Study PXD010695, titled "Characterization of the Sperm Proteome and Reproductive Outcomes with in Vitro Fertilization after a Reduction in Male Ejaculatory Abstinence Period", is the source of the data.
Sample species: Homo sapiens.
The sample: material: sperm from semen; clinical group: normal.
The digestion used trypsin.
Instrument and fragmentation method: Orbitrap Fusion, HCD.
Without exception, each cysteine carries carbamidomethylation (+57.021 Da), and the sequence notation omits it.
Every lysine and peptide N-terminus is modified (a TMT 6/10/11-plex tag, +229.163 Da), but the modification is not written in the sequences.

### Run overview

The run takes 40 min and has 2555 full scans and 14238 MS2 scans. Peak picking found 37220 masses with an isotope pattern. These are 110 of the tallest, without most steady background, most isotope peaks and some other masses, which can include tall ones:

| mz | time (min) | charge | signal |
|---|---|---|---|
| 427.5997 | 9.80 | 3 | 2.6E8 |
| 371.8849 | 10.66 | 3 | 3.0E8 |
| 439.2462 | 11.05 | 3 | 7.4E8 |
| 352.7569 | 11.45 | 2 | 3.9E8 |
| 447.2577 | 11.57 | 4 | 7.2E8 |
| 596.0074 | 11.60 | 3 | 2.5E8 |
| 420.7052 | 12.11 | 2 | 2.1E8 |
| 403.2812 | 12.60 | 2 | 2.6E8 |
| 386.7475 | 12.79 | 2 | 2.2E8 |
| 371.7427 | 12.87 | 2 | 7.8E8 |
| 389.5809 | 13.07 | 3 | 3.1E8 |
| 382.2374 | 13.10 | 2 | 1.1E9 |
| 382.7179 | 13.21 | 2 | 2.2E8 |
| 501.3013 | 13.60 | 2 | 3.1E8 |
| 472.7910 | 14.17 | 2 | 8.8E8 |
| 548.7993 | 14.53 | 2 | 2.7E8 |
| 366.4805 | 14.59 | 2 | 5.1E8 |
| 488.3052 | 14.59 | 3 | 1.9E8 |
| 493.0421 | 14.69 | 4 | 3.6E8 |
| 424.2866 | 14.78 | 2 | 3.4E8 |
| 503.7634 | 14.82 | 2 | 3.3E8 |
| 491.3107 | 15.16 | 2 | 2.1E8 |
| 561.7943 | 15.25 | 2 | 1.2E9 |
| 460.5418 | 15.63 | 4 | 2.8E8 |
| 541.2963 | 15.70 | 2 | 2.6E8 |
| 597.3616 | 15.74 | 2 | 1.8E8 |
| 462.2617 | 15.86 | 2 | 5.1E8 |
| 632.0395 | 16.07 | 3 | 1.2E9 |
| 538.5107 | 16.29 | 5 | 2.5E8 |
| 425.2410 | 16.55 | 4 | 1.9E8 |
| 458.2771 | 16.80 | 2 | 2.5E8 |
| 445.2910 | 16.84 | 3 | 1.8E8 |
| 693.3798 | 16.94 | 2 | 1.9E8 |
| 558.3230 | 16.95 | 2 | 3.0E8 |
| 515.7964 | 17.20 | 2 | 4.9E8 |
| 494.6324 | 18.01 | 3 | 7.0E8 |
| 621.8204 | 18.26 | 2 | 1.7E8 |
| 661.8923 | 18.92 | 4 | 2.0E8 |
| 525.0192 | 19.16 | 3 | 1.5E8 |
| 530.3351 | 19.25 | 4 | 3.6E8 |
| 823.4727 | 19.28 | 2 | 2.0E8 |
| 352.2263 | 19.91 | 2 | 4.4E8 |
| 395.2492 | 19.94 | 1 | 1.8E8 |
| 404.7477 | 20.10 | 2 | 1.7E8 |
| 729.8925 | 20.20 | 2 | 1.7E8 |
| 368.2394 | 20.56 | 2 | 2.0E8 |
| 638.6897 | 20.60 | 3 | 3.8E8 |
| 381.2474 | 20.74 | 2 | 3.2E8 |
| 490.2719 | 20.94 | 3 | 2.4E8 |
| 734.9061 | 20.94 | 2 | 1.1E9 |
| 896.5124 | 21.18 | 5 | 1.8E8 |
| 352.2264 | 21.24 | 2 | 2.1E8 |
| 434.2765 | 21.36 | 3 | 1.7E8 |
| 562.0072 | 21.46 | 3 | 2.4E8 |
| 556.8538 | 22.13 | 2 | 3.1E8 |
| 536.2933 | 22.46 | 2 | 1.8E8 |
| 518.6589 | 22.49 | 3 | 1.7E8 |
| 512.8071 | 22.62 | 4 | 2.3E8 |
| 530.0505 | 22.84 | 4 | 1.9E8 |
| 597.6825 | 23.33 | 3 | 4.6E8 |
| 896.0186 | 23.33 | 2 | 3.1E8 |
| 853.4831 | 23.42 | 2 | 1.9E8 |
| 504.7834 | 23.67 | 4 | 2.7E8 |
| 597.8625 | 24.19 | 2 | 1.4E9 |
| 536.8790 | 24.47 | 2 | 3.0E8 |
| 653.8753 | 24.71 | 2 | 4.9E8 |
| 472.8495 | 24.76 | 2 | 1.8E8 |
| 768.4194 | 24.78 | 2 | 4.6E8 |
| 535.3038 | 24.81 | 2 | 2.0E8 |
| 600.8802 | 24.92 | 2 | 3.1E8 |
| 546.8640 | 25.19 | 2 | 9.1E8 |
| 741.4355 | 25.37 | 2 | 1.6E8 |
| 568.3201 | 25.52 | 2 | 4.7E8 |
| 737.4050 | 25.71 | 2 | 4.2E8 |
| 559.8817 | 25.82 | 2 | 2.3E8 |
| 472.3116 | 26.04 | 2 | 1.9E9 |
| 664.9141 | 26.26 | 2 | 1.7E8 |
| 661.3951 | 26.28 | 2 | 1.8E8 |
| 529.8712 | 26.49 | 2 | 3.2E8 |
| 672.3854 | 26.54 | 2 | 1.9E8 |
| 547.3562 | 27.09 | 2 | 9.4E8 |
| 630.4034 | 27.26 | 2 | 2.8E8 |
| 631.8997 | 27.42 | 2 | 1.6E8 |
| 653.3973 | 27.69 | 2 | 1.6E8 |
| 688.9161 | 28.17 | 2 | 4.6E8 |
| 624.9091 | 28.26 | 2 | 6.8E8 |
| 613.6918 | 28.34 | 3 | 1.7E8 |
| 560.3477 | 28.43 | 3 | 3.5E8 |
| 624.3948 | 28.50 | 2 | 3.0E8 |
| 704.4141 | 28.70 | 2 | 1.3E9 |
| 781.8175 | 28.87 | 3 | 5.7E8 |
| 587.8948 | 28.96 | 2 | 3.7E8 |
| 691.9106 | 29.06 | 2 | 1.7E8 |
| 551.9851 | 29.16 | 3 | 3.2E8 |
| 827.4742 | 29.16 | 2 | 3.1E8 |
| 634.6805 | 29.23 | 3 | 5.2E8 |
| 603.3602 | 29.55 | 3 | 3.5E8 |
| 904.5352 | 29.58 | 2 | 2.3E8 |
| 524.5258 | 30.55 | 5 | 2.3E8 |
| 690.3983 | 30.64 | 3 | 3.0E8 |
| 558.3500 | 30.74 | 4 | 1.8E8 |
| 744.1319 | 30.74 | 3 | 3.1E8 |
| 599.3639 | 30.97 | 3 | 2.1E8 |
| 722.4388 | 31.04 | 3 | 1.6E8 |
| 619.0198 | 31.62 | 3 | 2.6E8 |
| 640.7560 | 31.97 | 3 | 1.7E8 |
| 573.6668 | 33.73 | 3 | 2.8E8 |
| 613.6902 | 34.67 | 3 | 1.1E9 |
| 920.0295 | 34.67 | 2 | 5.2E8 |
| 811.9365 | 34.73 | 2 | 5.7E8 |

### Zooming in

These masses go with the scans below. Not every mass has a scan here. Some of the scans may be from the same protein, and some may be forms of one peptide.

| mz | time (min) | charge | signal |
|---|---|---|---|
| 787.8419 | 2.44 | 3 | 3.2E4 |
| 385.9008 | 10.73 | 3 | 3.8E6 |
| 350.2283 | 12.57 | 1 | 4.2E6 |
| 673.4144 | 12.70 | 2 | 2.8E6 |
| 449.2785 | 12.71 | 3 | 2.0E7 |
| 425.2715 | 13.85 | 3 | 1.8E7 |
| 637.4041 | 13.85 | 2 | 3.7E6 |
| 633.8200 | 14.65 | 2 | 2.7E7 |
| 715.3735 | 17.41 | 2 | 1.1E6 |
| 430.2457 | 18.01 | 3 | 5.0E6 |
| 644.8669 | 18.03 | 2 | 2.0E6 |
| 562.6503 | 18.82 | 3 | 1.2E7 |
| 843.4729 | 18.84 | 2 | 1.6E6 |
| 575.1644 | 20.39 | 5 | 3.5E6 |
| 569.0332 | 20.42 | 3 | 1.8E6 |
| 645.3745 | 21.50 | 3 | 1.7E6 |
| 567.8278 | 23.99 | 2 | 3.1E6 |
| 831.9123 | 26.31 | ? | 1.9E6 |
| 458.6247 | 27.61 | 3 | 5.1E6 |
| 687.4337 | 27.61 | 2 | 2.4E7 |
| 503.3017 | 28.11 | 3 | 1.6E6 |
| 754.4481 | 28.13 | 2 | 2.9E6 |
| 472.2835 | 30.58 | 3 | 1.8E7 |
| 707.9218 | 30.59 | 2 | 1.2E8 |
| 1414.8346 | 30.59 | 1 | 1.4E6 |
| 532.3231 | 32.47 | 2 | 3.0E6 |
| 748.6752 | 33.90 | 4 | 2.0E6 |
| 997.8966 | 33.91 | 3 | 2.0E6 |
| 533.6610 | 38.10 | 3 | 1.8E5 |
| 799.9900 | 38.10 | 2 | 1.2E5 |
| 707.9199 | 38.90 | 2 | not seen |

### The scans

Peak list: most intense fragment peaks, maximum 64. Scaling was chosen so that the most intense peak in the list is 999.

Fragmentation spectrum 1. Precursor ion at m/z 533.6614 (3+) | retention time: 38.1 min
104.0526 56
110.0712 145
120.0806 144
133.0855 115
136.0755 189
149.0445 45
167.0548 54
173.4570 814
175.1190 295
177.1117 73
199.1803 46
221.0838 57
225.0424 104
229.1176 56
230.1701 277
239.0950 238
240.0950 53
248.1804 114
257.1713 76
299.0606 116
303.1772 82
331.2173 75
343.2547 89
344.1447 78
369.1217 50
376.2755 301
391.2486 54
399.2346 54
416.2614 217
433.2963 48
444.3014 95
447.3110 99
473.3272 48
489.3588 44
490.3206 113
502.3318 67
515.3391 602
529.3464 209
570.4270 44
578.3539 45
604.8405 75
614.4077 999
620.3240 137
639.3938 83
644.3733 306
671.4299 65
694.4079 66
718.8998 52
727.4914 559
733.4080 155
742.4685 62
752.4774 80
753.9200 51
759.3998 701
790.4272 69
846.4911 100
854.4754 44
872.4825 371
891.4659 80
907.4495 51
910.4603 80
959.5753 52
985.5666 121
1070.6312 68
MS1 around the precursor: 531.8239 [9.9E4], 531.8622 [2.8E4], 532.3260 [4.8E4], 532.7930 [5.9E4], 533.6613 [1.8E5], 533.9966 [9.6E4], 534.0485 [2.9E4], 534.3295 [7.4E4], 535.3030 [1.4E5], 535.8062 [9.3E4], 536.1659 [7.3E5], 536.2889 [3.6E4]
Likeliest peptide: TIAVLLDDILQR (very strong)
Marked peaks: [(614.4077, "b4"), (759.3998, "y6"), (515.3391, "b3"), (727.4914, "b5"), (872.4825, "y7"), (644.3733, "y5"), (175.1190, "y1"), (230.1701, "cleaved tag"), (416.2614, "y3"), (529.3464, "y4"), (985.5666, "y8"), (444.3014, "b2"), (303.1772, "y2"), (344.1447, "internal-LDD"), (331.2173, "b1"), (1070.6312, "b8"), (229.1176, "internal-LD"), (399.2346, "y3-NH3"), (854.4754, "y7-H2O")]

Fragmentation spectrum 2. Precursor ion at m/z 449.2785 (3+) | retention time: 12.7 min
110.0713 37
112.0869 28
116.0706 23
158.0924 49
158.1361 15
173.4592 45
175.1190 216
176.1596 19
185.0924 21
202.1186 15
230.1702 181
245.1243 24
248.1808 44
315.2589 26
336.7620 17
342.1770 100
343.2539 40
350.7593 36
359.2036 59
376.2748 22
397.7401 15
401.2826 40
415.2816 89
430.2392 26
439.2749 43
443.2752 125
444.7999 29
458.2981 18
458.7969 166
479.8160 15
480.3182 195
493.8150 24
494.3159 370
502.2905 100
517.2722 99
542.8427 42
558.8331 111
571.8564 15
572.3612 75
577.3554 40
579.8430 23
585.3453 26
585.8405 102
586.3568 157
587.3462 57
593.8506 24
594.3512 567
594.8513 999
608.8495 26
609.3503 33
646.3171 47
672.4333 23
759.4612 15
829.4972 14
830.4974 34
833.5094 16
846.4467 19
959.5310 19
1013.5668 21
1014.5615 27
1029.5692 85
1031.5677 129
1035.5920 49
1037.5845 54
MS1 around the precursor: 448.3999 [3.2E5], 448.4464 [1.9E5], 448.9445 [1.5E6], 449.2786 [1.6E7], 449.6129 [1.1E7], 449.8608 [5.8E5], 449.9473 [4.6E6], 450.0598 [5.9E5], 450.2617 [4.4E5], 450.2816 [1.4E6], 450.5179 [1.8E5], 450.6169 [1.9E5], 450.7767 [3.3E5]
Likeliest peptide: LKESAPSR (very strong)
Marked peaks: [(494.3159, "b5(2+)"), (175.1190, "y1"), (230.1702, "cleaved tag"), (458.7969, "b4(2+)"), (586.3568, "b7(2+)"), (443.2752, "p-H2O(3+)"), (342.1770, "y3-NH3"), (502.2905, "y7(2+)"), (517.2722, "y5"), (415.2816, "b3(2+)"), (359.2036, "y3"), (158.0924, "y1-NH3"), (646.3171, "y6"), (542.8427, "b6(2+)"), (577.3554, "b7-H2O(2+)"), (343.2539, "b1"), (350.7593, "b2(2+)"), (112.0869, "R-NH3 immonium"), (315.2589, "a1"), (430.2392, "y4"), (245.1243, "y2-NH3")]

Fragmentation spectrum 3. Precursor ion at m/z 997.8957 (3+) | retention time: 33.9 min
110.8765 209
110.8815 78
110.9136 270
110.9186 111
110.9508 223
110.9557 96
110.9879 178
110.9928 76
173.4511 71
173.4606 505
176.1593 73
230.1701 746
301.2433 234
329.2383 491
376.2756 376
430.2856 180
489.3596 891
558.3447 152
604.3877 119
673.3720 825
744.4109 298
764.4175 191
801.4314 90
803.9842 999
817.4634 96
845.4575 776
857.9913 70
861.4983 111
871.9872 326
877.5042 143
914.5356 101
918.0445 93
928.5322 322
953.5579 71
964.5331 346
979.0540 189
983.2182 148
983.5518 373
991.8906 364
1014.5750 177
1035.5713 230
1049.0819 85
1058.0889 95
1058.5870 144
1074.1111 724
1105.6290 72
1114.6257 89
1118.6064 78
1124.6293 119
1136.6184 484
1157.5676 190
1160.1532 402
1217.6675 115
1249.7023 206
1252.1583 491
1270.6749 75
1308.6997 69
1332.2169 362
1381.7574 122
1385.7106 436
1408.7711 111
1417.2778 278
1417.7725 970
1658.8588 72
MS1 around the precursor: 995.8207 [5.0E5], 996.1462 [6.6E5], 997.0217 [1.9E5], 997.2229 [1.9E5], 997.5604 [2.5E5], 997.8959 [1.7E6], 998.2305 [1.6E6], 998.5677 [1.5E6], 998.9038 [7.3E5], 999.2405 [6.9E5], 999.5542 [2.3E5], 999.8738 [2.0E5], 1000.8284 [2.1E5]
Likeliest peptide: VTQDATPGSALDKITASLCDLK (very strong)
Marked peaks: [(803.9842, "y10(2+)"), (489.3596, "y2"), (673.3720, "b4"), (845.4575, "b6"), (230.1701, "cleaved tag"), (1074.1111, "y16(2+)"), (1252.1583, "b20(2+)"), (329.2383, "b1"), (1136.6184, "y8"), (1385.7106, "b12"), (1160.1532, "y18(2+)"), (376.2756, "y1"), (991.8906, "p-H2O(3+)"), (1332.2169, "y21(2+)"), (964.5331, "y6"), (871.9872, "b13(2+)"), (928.5322, "b14(2+)"), (744.4109, "b5"), (301.2433, "a1"), (1035.5713, "y7"), (1249.7023, "y9"), (764.4175, "y4"), (979.0540, "b15(2+)"), (430.2856, "b2"), (1014.5750, "b16(2+)"), (558.3447, "b3"), (1058.5870, "b17(2+)+i"), (877.5042, "y5"), (604.3877, "y3"), (1124.6293, "y17(2+)"), (1217.6675, "y19(2+)"), (861.4983, "y11(2+)"), (817.4634, "a6"), (1058.0889, "b17(2+)"), (918.0445, "y12(2+)"), (1114.6257, "b18(2+)"), (1049.0819, "b17-H2O(2+)"), (1118.6064, "y8-H2O"), (1270.6749, "b11"), (1105.6290, "b18-H2O(2+)"), (953.5579, "y13(2+)"), (1308.6997, "b21(2+)")]

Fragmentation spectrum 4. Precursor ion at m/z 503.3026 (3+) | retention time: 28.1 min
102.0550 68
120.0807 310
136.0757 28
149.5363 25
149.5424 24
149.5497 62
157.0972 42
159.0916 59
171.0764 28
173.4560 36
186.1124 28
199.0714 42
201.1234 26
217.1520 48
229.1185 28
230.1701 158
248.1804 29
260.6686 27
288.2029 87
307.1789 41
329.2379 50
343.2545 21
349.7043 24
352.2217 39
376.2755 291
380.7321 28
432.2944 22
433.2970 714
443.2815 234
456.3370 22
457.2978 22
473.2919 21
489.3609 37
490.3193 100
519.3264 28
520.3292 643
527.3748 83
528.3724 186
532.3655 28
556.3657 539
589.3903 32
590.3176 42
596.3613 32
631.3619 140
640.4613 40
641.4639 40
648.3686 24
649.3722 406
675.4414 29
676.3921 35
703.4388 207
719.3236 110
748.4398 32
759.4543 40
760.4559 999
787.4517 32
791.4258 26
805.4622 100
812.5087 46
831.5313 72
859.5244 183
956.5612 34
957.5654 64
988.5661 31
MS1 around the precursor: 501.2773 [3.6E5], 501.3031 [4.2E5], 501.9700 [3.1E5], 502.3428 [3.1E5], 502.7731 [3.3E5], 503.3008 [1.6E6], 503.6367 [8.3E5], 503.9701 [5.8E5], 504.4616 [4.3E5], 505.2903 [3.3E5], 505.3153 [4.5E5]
Likeliest peptide: VNIFGVESGK (very strong)
Marked peaks: [(760.4559, "b5"), (433.2970, "y2"), (520.3292, "y3"), (556.3657, "b3"), (649.3722, "y4"), (120.0807, "F immonium"), (376.2755, "y1"), (443.2815, "b2"), (703.4388, "b4"), (528.3724, "a3"), (859.5244, "b6"), (230.1701, "cleaved tag"), (631.3619, "y4-H2O"), (805.4622, "y6"), (831.5313, "a6"), (102.0550, "E immonium"), (329.2379, "b1"), (217.1520, "y2(2+)"), (157.0972, "internal-GV"), (787.4517, "y6-H2O"), (748.4398, "y5"), (988.5661, "b7"), (675.4414, "a4"), (229.1185, "internal-VE"), (260.6686, "y3(2+)"), (201.1234, "internal-VE-CO")]

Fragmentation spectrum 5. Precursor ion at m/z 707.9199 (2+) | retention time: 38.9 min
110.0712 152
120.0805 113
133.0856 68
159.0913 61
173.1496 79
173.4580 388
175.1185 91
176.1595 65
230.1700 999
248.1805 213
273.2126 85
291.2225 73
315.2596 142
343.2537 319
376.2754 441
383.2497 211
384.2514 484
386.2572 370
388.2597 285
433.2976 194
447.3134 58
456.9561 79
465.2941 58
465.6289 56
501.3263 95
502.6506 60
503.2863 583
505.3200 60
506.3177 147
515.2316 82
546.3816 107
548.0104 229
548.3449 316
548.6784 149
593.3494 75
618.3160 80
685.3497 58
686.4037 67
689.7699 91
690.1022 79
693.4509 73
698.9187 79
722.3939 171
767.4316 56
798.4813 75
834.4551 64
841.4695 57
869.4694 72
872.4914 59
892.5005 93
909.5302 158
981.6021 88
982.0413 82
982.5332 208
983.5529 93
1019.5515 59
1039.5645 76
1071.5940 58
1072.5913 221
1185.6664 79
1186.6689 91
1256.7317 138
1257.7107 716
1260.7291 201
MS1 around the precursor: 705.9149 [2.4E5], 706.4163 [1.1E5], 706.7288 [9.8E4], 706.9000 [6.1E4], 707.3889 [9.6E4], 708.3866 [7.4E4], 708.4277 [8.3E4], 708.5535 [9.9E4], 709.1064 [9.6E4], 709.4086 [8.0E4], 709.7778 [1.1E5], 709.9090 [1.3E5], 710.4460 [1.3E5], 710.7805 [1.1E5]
Likeliest peptide: LYSEFLGK (very strong)
Marked peaks: [(230.1700, "cleaved tag"), (376.2754, "y1"), (343.2537, "b1"), (1072.5913, "y7"), (433.2976, "y2"), (722.3939, "b4"), (909.5302, "y6"), (506.3177, "b2"), (315.2596, "a1"), (120.0805, "F immonium"), (546.3816, "y3"), (892.5005, "y6-NH3"), (698.9187, "p-H2O(2+)"), (1039.5645, "b7"), (593.3494, "b3"), (693.4509, "y4"), (869.4694, "b5"), (841.4695, "a5")]

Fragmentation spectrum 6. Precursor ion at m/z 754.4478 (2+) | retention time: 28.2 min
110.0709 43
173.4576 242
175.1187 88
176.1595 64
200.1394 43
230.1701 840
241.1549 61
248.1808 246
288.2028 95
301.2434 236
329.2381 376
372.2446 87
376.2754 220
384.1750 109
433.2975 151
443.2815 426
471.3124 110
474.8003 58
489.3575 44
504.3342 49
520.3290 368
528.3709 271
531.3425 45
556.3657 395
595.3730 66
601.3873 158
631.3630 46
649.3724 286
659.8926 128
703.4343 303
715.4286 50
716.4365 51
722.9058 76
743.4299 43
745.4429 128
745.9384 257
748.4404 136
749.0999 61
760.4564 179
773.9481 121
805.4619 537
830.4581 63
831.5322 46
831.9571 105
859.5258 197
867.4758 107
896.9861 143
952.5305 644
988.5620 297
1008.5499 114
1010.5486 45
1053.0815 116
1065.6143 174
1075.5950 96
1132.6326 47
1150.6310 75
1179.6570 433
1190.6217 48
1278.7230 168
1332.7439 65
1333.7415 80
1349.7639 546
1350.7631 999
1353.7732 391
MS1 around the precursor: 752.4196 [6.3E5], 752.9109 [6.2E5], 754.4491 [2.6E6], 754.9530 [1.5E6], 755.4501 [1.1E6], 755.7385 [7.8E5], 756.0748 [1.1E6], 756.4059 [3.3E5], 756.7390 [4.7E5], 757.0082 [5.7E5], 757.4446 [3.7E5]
Same neutral mass as scan 4, at another charge and at about the same time. The peaks in common include that scan's b6, b7, y1, y2, y3, y4, y5 and y6.
Likeliest peptide: VNIFGVESGK (very strong)
Marked peaks: [(230.1701, "cleaved tag"), (952.5305, "y7"), (805.4619, "y6"), (1179.6570, "y9"), (443.2815, "b2"), (556.3657, "b3"), (329.2381, "b1"), (520.3290, "y3"), (703.4343, "b4"), (988.5620, "b7"), (649.3724, "y4"), (528.3709, "a3"), (745.9384, "p-NH3(2+)"), (301.2434, "a1"), (376.2754, "y1"), (859.5258, "b6"), (760.4564, "b5"), (1065.6143, "y8"), (433.2975, "y2"), (748.4404, "y5"), (745.4429, "p-H2O(2+)"), (1075.5950, "b8"), (631.3630, "y4-H2O"), (831.5322, "a6"), (743.4299, "b5-NH3")]

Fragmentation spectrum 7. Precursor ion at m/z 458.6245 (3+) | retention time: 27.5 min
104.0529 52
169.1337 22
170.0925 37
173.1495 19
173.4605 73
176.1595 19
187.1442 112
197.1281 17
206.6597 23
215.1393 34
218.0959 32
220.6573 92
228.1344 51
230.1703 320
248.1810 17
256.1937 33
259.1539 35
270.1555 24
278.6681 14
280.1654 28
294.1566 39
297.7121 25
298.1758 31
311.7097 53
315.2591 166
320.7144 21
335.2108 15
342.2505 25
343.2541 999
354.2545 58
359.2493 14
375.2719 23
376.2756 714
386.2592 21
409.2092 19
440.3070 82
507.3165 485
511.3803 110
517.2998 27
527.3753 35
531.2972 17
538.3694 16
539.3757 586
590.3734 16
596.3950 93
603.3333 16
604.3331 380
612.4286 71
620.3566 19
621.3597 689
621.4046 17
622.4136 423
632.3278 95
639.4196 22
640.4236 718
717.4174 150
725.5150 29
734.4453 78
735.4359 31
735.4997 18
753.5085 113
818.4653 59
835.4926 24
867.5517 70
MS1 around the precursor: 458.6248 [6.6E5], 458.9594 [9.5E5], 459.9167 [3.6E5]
Likeliest peptide: IPVTLNMK (very strong)
Marked peaks: [(343.2541, "b1"), (640.4236, "b4"), (376.2756, "y1"), (621.3597, "y3"), (539.3757, "b3"), (507.3165, "y2"), (622.4136, "b4-H2O"), (604.3331, "y3-NH3"), (230.1703, "cleaved tag"), (315.2591, "a1"), (717.4174, "y4-NH3"), (753.5085, "b5"), (187.1442, "internal-TL-CO"), (511.3803, "a3"), (440.3070, "b2"), (734.4453, "y4"), (612.4286, "a4"), (867.5517, "b6"), (818.4653, "y5-NH3"), (104.0529, "M immonium"), (228.1344, "internal-LN"), (215.1393, "internal-TL"), (298.1758, "internal-PVT"), (725.5150, "a5"), (280.1654, "internal-PVT-H2O"), (835.4926, "y5"), (169.1337, "internal-PV-CO"), (735.4997, "b5-H2O"), (197.1281, "internal-PV"), (359.2493, "y1-NH3")]

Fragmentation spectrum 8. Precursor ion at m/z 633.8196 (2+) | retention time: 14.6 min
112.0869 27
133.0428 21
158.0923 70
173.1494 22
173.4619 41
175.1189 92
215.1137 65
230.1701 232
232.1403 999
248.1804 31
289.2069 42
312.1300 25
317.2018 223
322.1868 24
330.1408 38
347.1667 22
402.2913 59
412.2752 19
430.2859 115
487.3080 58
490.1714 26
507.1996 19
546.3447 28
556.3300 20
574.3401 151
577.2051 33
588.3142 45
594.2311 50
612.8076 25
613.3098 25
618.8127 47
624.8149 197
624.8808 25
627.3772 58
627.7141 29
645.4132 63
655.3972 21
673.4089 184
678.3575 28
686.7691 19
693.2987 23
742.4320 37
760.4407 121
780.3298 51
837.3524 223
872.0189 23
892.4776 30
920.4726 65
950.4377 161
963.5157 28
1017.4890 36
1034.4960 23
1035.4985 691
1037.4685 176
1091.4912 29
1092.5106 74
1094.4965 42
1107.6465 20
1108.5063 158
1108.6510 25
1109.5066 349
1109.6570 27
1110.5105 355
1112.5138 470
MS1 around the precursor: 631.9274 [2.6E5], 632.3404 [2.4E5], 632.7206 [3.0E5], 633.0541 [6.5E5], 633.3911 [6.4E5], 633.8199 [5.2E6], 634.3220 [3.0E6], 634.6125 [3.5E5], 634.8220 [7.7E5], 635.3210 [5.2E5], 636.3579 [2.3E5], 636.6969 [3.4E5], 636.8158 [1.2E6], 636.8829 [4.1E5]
Likeliest peptide: SIGSVSCDGR (very strong)
Marked peaks: [(232.1403, "y2"), (1035.4985, "b8"), (230.1701, "cleaved tag"), (317.2018, "b1"), (837.3524, "y8"), (624.8149, "p-H2O(2+)"), (673.4089, "b5"), (950.4377, "y9"), (574.3401, "b4"), (760.4407, "b6"), (430.2859, "b2"), (175.1189, "y1"), (1092.5106, "b9"), (158.0923, "y1-NH3"), (215.1137, "y2-NH3"), (920.4726, "b7"), (645.4132, "a5"), (402.2913, "a2"), (487.3080, "b3"), (780.3298, "y7"), (594.2311, "y5"), (289.2069, "a1"), (330.1408, "y3-NH3"), (742.4320, "b6-H2O"), (1017.4890, "b8-H2O"), (577.2051, "y5-NH3"), (892.4776, "a7"), (546.3447, "a4"), (112.0869, "R-NH3 immonium"), (490.1714, "y4-NH3"), (693.2987, "y6"), (347.1667, "y3"), (655.3972, "b5-H2O"), (133.0428, "C(cam) immonium"), (556.3300, "b4-H2O"), (412.2752, "b2-H2O"), (507.1996, "y4")]

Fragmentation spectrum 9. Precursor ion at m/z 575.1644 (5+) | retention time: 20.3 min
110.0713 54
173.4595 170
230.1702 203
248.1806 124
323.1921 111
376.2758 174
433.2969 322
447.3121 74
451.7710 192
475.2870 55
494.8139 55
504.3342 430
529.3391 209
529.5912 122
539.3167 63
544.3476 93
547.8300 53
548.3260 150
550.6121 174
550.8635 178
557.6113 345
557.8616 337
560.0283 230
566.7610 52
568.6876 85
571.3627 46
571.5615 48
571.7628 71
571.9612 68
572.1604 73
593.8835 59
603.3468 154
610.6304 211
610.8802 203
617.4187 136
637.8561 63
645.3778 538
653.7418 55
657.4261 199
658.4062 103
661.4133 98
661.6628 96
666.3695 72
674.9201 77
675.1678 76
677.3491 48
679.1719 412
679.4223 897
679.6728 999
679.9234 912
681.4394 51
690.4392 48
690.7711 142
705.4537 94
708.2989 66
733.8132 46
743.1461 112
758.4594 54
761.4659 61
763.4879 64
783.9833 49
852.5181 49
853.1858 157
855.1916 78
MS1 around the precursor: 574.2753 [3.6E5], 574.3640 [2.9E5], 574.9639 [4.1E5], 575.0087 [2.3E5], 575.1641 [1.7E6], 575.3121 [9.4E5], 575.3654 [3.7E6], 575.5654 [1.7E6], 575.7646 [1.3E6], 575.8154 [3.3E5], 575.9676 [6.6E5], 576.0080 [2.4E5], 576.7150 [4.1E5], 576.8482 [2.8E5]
Likeliest peptide: AEKDSKPIKVTLPDGK (strong)
Marked peaks: [(645.3778, "y4"), (433.2969, "y2"), (230.1702, "cleaved tag"), (657.4261, "y12(3+)"), (451.7710, "b4(2+)"), (376.2758, "y1"), (548.3260, "y3"), (743.1461, "b12(3+)"), (323.1921, "y4(2+)"), (705.4537, "b11(3+)"), (572.1604, "p-NH3(5+)+2i"), (571.7628, "p-NH3(5+)"), (571.9612, "p-NH3(5+)+i"), (763.4879, "y10(2+)"), (758.4594, "y5"), (571.5615, "p-H2O(5+)")]

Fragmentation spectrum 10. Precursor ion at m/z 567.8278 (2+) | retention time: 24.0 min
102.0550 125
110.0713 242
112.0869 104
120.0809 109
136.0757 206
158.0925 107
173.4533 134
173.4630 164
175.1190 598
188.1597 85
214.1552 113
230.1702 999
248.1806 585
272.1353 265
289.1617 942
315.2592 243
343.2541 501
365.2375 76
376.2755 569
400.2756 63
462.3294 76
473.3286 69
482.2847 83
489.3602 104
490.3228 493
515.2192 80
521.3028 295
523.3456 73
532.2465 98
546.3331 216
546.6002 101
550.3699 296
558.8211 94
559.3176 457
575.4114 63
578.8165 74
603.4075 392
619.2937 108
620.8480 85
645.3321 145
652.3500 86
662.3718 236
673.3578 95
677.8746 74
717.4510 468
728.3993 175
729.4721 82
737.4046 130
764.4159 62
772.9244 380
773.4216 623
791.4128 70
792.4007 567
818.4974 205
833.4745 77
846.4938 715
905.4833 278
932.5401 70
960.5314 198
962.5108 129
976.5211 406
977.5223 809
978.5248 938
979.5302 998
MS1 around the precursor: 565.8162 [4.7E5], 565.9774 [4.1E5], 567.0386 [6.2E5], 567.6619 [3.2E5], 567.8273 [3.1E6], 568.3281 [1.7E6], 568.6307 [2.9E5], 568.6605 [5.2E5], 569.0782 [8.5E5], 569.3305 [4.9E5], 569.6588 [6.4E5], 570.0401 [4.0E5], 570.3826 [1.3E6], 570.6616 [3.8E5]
Likeliest peptide: LFLNENR (very strong)
Marked peaks: [(230.1702, "cleaved tag"), (289.1617, "y2"), (846.4938, "b5"), (175.1190, "y1"), (792.4007, "y6"), (343.2541, "b1"), (490.3228, "b2"), (717.4510, "b4"), (559.3176, "p-NH3(2+)"), (603.4075, "b3"), (272.1353, "y2-NH3"), (315.2592, "a1"), (818.4974, "a5"), (960.5314, "b6"), (645.3321, "y5"), (102.0550, "E immonium"), (120.0809, "F immonium"), (158.0925, "y1-NH3"), (112.0869, "R-NH3 immonium"), (532.2465, "y4"), (558.8211, "p-H2O(2+)"), (515.2192, "y4-NH3"), (462.3294, "a2"), (932.5401, "a6"), (575.4114, "a3")]

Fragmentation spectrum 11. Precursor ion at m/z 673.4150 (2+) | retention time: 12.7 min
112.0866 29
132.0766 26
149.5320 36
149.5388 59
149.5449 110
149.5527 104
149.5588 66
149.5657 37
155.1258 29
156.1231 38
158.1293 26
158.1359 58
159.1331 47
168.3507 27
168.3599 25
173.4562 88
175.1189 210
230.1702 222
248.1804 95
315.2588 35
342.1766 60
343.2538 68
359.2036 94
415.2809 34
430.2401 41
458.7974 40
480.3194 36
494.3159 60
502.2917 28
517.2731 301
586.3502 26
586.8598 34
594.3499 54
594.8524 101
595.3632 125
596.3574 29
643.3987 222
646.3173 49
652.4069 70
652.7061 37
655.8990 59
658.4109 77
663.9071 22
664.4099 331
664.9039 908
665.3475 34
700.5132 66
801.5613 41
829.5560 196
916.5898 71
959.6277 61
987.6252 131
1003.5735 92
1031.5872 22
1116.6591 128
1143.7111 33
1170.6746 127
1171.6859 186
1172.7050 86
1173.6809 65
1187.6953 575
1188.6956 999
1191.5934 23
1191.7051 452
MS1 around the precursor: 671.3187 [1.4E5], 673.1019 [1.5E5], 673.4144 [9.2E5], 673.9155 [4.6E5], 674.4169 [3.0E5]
Same neutral mass as scan 2, at another charge and at about the same time. Shared peaks include scan 2's b4(2+), b5(2+), y1, y3, y4, y5, y6 and y7(2+).
Likeliest peptide: LKESAPSR (very strong)
Marked peaks: [(664.9039, "p-NH3(2+)"), (664.4099, "p-H2O(2+)"), (517.2731, "y5"), (230.1702, "cleaved tag"), (175.1189, "y1"), (829.5560, "b3"), (987.6252, "b5"), (359.2036, "y3"), (1003.5735, "y7"), (916.5898, "b4"), (343.2538, "b1"), (700.5132, "b2"), (959.6277, "a5"), (494.3159, "b5(2+)"), (342.1766, "y3-NH3"), (646.3173, "y6"), (801.5613, "a3"), (430.2401, "y4"), (458.7974, "b4(2+)"), (315.2588, "a1"), (112.0866, "R-NH3 immonium"), (502.2917, "y7(2+)")]

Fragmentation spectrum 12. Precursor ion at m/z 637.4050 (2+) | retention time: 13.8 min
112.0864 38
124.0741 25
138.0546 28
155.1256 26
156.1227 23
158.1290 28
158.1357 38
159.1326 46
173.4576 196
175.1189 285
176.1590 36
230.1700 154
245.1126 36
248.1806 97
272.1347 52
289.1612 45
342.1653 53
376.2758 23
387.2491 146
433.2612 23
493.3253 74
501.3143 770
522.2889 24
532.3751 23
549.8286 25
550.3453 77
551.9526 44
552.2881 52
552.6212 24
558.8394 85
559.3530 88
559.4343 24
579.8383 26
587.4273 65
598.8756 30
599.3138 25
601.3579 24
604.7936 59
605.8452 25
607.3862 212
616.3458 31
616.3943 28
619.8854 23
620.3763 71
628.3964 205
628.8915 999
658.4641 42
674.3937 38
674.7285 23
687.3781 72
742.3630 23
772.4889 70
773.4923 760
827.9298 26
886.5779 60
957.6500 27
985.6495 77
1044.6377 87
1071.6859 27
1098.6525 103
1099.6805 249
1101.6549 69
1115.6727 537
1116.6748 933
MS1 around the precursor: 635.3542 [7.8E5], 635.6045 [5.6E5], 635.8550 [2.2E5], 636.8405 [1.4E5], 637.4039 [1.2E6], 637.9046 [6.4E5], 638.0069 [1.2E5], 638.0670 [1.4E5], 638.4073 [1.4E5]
Likeliest peptide: KADLVNR (very strong)
Marked peaks: [(628.8915, "p-NH3(2+)"), (501.3143, "y4"), (773.4923, "b3"), (175.1189, "y1"), (1099.6805, "b6"), (628.3964, "p-H2O(2+)"), (230.1700, "cleaved tag"), (550.3453, "b6(2+)"), (985.6495, "b5"), (493.3253, "b5(2+)"), (687.3781, "y6"), (587.4273, "b1"), (886.5779, "b4"), (272.1347, "y2-NH3"), (289.1612, "y2"), (658.4641, "b2"), (112.0864, "R-NH3 immonium"), (616.3458, "y5"), (957.6500, "a5"), (1071.6859, "a6"), (599.3138, "y5-NH3"), (559.4343, "a1")]

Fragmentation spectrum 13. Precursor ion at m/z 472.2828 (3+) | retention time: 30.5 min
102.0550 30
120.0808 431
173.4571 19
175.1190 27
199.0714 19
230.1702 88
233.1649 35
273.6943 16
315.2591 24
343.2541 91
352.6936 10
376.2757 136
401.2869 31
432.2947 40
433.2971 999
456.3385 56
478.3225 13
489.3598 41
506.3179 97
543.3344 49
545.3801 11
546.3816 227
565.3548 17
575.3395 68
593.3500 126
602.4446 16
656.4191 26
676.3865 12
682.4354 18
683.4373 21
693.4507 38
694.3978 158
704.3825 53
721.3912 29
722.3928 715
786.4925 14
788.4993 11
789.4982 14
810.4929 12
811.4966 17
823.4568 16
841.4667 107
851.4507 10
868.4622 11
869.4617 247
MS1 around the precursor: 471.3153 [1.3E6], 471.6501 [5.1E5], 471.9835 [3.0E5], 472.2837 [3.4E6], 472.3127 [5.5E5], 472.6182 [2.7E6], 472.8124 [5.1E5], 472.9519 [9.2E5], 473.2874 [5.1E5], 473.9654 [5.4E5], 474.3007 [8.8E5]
Same neutral mass as scan 5, in a different charge state, but 8 min earlier. The peaks in common include scan 5's b2, b3, b4, b5, y1, y2, y3 and y4.
Likeliest peptide: LYSEFLGK (very strong)
Marked peaks: [(433.2971, "y2"), (722.3928, "b4"), (120.0808, "F immonium"), (869.4617, "b5"), (546.3816, "y3"), (694.3978, "a4"), (376.2757, "y1"), (593.3500, "b3"), (841.4667, "a5"), (506.3179, "b2"), (343.2541, "b1"), (230.1702, "cleaved tag"), (575.3395, "b3-H2O"), (704.3825, "b4-H2O"), (693.4507, "y4"), (102.0550, "E immonium"), (315.2591, "a1"), (565.3548, "a3"), (273.6943, "y3(2+)"), (478.3225, "a2"), (851.4507, "b5-H2O")]

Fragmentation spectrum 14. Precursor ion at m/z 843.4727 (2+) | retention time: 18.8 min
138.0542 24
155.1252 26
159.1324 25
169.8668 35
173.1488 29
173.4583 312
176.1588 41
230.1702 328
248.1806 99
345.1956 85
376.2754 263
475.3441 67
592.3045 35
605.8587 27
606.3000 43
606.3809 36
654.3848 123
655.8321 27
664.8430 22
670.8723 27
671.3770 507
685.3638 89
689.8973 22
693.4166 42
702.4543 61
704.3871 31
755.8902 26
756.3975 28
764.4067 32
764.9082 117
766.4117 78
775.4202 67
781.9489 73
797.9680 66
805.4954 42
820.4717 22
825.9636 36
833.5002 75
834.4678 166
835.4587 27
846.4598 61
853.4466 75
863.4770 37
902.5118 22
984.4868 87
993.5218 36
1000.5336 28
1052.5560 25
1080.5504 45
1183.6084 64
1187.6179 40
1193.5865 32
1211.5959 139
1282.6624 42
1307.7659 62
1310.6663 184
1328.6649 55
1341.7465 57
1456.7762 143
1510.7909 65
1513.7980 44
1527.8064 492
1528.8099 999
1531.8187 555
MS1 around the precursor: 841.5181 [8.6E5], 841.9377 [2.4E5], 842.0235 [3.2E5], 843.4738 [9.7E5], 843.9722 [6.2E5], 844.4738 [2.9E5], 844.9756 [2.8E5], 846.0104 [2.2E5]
Likeliest peptide: DKMCSMVK (very strong)
Marked peaks: [(671.3770, "y7(2+)"), (230.1702, "cleaved tag"), (376.2754, "y1"), (1310.6663, "b7"), (834.4678, "p-H2O(2+)"), (1211.5959, "b6"), (984.4868, "y6"), (345.1956, "b1"), (833.5002, "b3"), (853.4466, "y5"), (475.3441, "y2"), (1183.6084, "a6"), (702.4543, "b2"), (1341.7465, "y7"), (1080.5504, "b5"), (606.3000, "b6(2+)"), (1282.6624, "a7"), (805.4954, "a3"), (693.4166, "y4"), (993.5218, "b4"), (606.3809, "y3"), (1193.5865, "b6-H2O"), (655.8321, "b7(2+)"), (1052.5560, "a5")]

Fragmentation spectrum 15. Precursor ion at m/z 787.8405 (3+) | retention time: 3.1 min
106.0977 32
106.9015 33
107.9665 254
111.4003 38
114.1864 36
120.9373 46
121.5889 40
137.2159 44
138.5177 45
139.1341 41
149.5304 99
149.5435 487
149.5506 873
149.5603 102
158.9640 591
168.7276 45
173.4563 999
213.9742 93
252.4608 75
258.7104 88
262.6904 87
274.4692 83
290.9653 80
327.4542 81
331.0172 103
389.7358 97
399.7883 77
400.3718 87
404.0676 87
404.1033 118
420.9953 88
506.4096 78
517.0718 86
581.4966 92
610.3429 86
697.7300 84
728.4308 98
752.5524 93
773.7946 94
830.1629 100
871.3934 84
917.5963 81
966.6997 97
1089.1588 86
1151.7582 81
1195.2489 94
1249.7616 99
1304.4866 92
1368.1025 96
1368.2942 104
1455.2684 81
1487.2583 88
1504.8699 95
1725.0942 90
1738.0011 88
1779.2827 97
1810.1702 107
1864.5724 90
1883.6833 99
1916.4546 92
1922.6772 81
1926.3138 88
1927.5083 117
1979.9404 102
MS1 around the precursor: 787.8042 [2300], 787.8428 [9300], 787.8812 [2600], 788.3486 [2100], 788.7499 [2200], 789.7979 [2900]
Likeliest peptide: unknown

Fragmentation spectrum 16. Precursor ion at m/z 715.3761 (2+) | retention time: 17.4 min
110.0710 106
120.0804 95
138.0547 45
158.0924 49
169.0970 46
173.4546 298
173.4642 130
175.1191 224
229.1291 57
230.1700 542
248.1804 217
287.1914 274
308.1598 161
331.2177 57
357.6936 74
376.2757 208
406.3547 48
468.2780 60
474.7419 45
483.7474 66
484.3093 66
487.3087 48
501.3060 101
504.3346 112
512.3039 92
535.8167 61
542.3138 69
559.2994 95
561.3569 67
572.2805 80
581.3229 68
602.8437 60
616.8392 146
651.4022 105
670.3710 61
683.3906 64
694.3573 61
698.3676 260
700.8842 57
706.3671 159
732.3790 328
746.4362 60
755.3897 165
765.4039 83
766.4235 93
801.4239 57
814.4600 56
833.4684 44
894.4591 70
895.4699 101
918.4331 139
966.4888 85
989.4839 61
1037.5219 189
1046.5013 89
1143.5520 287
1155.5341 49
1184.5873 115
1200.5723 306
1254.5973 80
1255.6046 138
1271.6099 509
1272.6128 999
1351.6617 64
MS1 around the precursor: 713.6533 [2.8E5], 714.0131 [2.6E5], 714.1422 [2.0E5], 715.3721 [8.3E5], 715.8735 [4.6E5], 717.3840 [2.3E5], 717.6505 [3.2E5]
Likeliest peptide: GPGAGEGPGGAFAR (very strong)
Marked peaks: [(230.1700, "cleaved tag"), (732.3790, "y8"), (1143.5520, "y13"), (287.1914, "b1"), (698.3676, "b6"), (175.1191, "y1"), (1037.5219, "b11"), (755.3897, "b7"), (706.3671, "p-H2O(2+)"), (1184.5873, "b12"), (120.0804, "F immonium"), (512.3039, "b4"), (1046.5013, "y12"), (966.4888, "b10"), (572.2805, "y13(2+)"), (484.3093, "a4"), (670.3710, "a6"), (989.4839, "y11"), (229.1291, "y2-NH3"), (158.0924, "y1-NH3")]

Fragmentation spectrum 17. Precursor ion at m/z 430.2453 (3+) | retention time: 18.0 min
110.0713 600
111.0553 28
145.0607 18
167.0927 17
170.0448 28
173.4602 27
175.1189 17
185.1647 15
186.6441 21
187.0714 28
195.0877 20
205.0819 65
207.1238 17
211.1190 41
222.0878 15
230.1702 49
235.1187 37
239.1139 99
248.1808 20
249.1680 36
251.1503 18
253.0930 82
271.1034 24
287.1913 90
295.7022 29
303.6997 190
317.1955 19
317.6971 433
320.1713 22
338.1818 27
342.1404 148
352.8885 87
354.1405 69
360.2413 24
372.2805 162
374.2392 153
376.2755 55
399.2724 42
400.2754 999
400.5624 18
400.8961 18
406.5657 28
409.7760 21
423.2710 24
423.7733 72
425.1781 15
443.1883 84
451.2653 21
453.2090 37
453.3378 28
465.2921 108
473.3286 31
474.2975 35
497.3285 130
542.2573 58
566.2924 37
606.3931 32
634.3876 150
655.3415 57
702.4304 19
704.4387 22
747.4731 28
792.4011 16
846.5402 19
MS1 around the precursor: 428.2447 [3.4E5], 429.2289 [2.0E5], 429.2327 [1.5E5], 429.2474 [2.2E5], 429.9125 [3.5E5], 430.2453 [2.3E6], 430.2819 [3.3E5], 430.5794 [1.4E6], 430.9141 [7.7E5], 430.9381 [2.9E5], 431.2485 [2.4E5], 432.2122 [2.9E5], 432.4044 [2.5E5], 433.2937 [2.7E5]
Likeliest peptide: GIPHLVTHDA (very strong)
Marked peaks: [(400.2754, "b2"), (110.0713, "H immonium"), (317.6971, "b4(2+)"), (372.2805, "a2"), (374.2392, "b5(2+)"), (634.3876, "b4"), (342.1404, "y3"), (497.3285, "b3"), (465.2921, "b7-H2O(2+)"), (239.1139, "internal-TH"), (287.1913, "b1"), (443.1883, "y4"), (253.0930, "internal-HD"), (423.7733, "b6(2+)"), (354.1405, "internal-THD"), (205.0819, "y2"), (542.2573, "y5"), (655.3415, "y6"), (230.1702, "cleaved tag"), (211.1190, "internal-TH-CO"), (235.1187, "internal-PH"), (453.2090, "internal-VTHD"), (474.2975, "b7(2+)"), (606.3931, "a4"), (187.0714, "y2-H2O"), (747.4731, "b5"), (338.1818, "internal-VTH"), (320.1713, "internal-VTH-H2O"), (451.2653, "internal-HLVT"), (846.5402, "b6"), (251.1503, "internal-HL"), (207.1238, "internal-PH-CO"), (792.4011, "y7"), (425.1781, "y4-H2O")]

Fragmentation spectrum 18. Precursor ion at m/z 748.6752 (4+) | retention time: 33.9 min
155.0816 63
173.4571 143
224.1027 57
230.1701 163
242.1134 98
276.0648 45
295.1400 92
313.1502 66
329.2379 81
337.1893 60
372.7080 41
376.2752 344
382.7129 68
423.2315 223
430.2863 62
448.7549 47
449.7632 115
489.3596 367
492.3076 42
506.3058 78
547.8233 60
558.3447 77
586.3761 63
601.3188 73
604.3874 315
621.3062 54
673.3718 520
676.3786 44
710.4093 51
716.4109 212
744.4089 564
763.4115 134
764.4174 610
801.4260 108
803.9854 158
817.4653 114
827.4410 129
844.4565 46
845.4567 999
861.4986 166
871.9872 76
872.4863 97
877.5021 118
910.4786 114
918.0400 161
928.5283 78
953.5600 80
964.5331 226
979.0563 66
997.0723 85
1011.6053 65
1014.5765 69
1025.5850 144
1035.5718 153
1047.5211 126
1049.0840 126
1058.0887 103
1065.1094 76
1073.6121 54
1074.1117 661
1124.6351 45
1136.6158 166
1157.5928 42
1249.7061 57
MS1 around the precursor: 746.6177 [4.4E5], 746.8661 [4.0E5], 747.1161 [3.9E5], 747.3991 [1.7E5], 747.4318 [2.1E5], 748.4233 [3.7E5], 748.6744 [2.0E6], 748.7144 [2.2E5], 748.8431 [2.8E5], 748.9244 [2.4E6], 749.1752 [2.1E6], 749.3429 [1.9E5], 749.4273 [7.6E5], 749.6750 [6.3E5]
Same neutral mass as scan 3, at another charge and at about the same time. Recurring here: scan 3's y8, y9, y10(2+), y11(2+), y12(2+), y13(2+), y16(2+) and y17(2+).
Likeliest peptide: VTQDATPGSALDKITASLCDLK (very strong)
Marked peaks: [(845.4567, "b6"), (1074.1117, "y16(2+)"), (764.4174, "y4"), (744.4089, "b5"), (673.3718, "b4"), (489.3596, "y2"), (376.2752, "y1"), (604.3874, "y3"), (964.5331, "y6"), (716.4109, "y16(3+)"), (1136.6158, "y8"), (861.4986, "y11(2+)"), (230.1701, "cleaved tag"), (918.0400, "y12(2+)"), (803.9854, "y10(2+)"), (1035.5718, "y7"), (1025.5850, "y15(2+)"), (827.4410, "b6-H2O"), (1049.0840, "b17-H2O(2+)"), (877.5021, "y5"), (817.4653, "a6"), (1058.0887, "b17(2+)"), (242.1134, "internal-PGS"), (872.4863, "b13(2+)+i"), (997.0723, "y14(2+)"), (329.2379, "b1"), (953.5600, "y13(2+)"), (928.5283, "b14(2+)"), (558.3447, "b3"), (871.9872, "b13(2+)"), (1065.1094, "y16-H2O(2+)"), (1014.5765, "b16(2+)"), (382.7129, "y4(2+)"), (979.0563, "b15(2+)"), (313.1502, "internal-PGSA"), (155.0816, "internal-PG"), (586.3761, "y3-H2O"), (430.2863, "b2"), (1249.7061, "y9"), (224.1027, "internal-PGS-H2O"), (1124.6351, "y17(2+)"), (276.0648, "internal-CD"), (1157.5928, "b10")]

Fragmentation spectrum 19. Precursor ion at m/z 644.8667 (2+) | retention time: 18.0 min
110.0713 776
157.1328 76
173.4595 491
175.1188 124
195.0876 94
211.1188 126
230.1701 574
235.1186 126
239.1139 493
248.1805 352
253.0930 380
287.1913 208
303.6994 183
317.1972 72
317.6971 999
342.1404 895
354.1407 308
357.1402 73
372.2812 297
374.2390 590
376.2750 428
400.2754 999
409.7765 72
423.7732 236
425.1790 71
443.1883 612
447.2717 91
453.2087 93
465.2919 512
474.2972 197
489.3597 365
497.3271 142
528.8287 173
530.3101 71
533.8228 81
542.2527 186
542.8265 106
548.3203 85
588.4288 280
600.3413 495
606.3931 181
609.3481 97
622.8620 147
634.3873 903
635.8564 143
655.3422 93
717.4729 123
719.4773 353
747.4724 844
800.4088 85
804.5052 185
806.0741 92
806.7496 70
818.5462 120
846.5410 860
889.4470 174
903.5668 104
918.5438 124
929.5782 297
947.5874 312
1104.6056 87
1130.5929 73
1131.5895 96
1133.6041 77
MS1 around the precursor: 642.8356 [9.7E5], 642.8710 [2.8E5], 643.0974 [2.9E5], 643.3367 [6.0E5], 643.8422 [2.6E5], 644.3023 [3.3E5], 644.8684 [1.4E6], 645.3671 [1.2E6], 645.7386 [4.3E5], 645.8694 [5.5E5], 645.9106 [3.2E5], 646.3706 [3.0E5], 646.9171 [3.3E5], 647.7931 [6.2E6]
Same neutral mass as scan 17, at another charge and at about the same time. The peaks in common include that scan's b5(2+), b6, b6(2+), b7(2+), y3, y4, y5 and y6.
Likeliest peptide: GIPHLVTHDA (very strong)
Marked peaks: [(400.2754, "b2"), (634.3873, "b4"), (342.1404, "y3"), (846.5410, "b6"), (747.4724, "b5"), (110.0713, "H immonium"), (443.1883, "y4"), (374.2390, "b5(2+)"), (230.1701, "cleaved tag"), (465.2919, "b7-H2O(2+)"), (600.3413, "b9(2+)"), (239.1139, "internal-TH"), (253.0930, "internal-HD"), (719.4773, "a5"), (947.5874, "b7"), (354.1407, "internal-THD"), (372.2812, "a2"), (929.5782, "b7-H2O"), (423.7732, "b6(2+)"), (287.1913, "b1"), (474.2972, "b7(2+)"), (542.2527, "y5"), (606.3931, "a4"), (889.4470, "y8"), (635.8564, "p-H2O(2+)"), (497.3271, "b3"), (211.1188, "internal-TH-CO"), (235.1186, "internal-PH"), (818.5462, "a6"), (542.8265, "b8(2+)"), (655.3422, "y6"), (453.2087, "internal-VTHD"), (447.2717, "internal-PHLV"), (548.3203, "internal-PHLVT"), (533.8228, "b8-H2O(2+)"), (425.1790, "y4-H2O")]

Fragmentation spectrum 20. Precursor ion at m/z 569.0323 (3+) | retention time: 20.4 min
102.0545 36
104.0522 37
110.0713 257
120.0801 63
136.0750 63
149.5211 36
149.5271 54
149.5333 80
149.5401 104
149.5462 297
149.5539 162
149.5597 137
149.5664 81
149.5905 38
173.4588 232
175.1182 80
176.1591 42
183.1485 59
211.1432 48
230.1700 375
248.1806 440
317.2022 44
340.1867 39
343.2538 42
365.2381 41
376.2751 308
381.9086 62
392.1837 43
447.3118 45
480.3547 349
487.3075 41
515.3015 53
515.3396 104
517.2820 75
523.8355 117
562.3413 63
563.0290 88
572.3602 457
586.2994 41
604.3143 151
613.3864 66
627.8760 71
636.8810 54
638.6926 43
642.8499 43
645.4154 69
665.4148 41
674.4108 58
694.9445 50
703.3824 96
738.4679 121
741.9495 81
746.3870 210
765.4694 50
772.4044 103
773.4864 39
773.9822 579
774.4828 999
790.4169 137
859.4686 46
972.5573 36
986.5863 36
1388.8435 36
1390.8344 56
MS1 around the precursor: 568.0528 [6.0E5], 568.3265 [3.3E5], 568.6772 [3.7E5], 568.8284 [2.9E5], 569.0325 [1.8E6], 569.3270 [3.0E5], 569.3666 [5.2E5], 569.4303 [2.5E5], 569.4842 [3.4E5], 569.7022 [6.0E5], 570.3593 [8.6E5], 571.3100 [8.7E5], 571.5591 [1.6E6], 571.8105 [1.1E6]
Likeliest peptide: SVSQDLIKK (very strong)
Marked peaks: [(230.1700, "cleaved tag"), (480.3547, "y4(2+)"), (376.2751, "y1"), (746.3870, "b5"), (563.0290, "p-H2O(3+)"), (645.4154, "y7(2+)"), (694.9445, "y8(2+)"), (859.4686, "b6"), (317.2022, "b1"), (665.4148, "b8(2+)"), (972.5573, "b7")]

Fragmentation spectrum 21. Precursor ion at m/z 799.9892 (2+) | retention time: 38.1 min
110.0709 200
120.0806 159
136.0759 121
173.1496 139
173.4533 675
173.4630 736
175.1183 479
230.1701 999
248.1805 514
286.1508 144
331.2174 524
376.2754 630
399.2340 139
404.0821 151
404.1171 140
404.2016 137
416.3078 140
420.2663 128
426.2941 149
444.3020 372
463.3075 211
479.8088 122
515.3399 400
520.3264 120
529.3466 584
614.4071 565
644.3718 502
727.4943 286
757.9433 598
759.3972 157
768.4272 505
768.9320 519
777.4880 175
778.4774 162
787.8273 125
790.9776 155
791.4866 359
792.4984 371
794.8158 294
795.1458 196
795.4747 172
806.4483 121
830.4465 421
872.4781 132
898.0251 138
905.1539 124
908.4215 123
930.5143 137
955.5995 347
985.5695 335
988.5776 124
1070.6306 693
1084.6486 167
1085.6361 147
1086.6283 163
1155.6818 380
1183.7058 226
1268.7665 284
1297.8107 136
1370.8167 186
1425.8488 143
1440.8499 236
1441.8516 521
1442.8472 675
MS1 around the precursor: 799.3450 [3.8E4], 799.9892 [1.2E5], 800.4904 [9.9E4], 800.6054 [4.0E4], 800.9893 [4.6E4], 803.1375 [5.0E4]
Same neutral mass as scan 1, at another charge and at about the same time. Shared peaks include scan 1's b5, b8, y1, y4, y5, y6, y7 and y8.
Likeliest peptide: TIAVLLDDILQR (very strong)
Marked peaks: [(230.1701, "cleaved tag"), (1070.6306, "b8"), (529.3466, "y4"), (614.4071, "b4"), (331.2174, "b1"), (644.3718, "y5"), (175.1183, "y1"), (515.3399, "b3"), (1155.6818, "y10"), (444.3020, "b2"), (791.4866, "p-NH3(2+)"), (955.5995, "b7"), (985.5695, "y8"), (727.4943, "b5"), (1268.7665, "y11"), (1183.7058, "b9"), (1084.6486, "y9"), (759.3972, "y6"), (790.9776, "p-H2O(2+)"), (426.2941, "b2-H2O"), (286.1508, "y2-NH3"), (416.3078, "a2"), (399.2340, "y3-NH3"), (872.4781, "y7")]

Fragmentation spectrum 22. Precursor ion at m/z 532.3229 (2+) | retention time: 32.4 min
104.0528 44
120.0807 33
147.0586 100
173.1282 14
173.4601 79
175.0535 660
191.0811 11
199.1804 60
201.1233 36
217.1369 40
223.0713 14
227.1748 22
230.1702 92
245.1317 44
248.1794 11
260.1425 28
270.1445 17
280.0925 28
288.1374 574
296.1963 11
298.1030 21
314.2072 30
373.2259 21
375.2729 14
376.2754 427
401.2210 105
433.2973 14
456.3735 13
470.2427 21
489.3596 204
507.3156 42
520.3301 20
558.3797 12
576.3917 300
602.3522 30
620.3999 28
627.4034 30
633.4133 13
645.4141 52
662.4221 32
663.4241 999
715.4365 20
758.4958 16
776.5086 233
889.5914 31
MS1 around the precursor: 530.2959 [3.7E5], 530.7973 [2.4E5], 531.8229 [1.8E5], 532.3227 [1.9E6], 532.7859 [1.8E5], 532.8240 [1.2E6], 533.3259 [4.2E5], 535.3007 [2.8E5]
Likeliest peptide: none found

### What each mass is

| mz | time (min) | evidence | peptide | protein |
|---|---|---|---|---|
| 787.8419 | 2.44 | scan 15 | unassigned | - |
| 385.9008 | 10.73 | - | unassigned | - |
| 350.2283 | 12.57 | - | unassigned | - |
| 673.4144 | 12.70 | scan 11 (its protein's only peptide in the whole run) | LKESAPSR | RDH11 (rests on one peptide) |
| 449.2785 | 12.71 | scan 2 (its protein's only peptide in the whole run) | LKESAPSR | RDH11 (rests on one peptide) |
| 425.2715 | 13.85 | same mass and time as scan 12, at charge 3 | KADLVNR | PDCD6IP |
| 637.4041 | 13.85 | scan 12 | KADLVNR | PDCD6IP |
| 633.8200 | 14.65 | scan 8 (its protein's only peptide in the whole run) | SIGSVSCDGR | TSPAN16 (rests on one peptide) |
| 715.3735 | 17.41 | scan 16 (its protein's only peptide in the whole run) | GPGAGEGPGGAFAR | WASH2P (or a close relative) (rests on one peptide) |
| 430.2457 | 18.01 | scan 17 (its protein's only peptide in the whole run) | GIPHLVTHDA | RPS4X (or a close relative) (rests on one peptide) |
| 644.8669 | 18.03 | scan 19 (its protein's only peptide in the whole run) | GIPHLVTHDA | RPS4X (or a close relative) (rests on one peptide) |
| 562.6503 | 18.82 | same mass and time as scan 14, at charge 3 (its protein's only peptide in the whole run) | DKMCSMVK | RPS3A (rests on one peptide) |
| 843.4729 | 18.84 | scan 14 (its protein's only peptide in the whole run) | DKMCSMVK | RPS3A (rests on one peptide) |
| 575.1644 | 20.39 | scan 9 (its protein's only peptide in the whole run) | AEKDSKPIKVTLPDGK | TARS1 (rests on one peptide) |
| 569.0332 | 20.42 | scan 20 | SVSQDLIKK | LIMCH1 |
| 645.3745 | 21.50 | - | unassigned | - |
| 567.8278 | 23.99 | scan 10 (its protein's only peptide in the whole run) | LFLNENR | LRRC52 (rests on one peptide) |
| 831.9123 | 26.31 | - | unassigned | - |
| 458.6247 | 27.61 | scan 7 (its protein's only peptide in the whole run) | IPVTLNMK | LYPLA2 (rests on one peptide) |
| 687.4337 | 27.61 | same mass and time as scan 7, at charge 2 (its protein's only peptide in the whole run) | IPVTLNMK | LYPLA2 (rests on one peptide) |
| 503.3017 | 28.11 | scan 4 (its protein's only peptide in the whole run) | VNIFGVESGK | SKIC8 (rests on one peptide) |
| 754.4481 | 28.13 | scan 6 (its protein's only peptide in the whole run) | VNIFGVESGK | SKIC8 (rests on one peptide) |
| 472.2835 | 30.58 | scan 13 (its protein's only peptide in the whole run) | LYSEFLGK | GSTM1 (or a close relative) (rests on one peptide) |
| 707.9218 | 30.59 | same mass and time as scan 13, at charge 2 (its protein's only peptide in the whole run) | LYSEFLGK | GSTM1 (or a close relative) (rests on one peptide) |
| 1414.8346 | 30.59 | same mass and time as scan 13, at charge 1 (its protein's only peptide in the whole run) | LYSEFLGK | GSTM1 (or a close relative) (rests on one peptide) |
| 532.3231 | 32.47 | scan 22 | unassigned | - |
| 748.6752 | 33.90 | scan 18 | VTQDATPGSALDKITASLCDLK | HMGCS1 |
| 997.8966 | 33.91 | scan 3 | VTQDATPGSALDKITASLCDLK | HMGCS1 |
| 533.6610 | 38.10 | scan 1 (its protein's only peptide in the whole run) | TIAVLLDDILQR | CCDC126 (rests on one peptide) |
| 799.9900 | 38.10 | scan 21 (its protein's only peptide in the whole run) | TIAVLLDDILQR | CCDC126 (rests on one peptide) |
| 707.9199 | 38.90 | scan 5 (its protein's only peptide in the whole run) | LYSEFLGK | GSTM1 (or a close relative) (rests on one peptide) |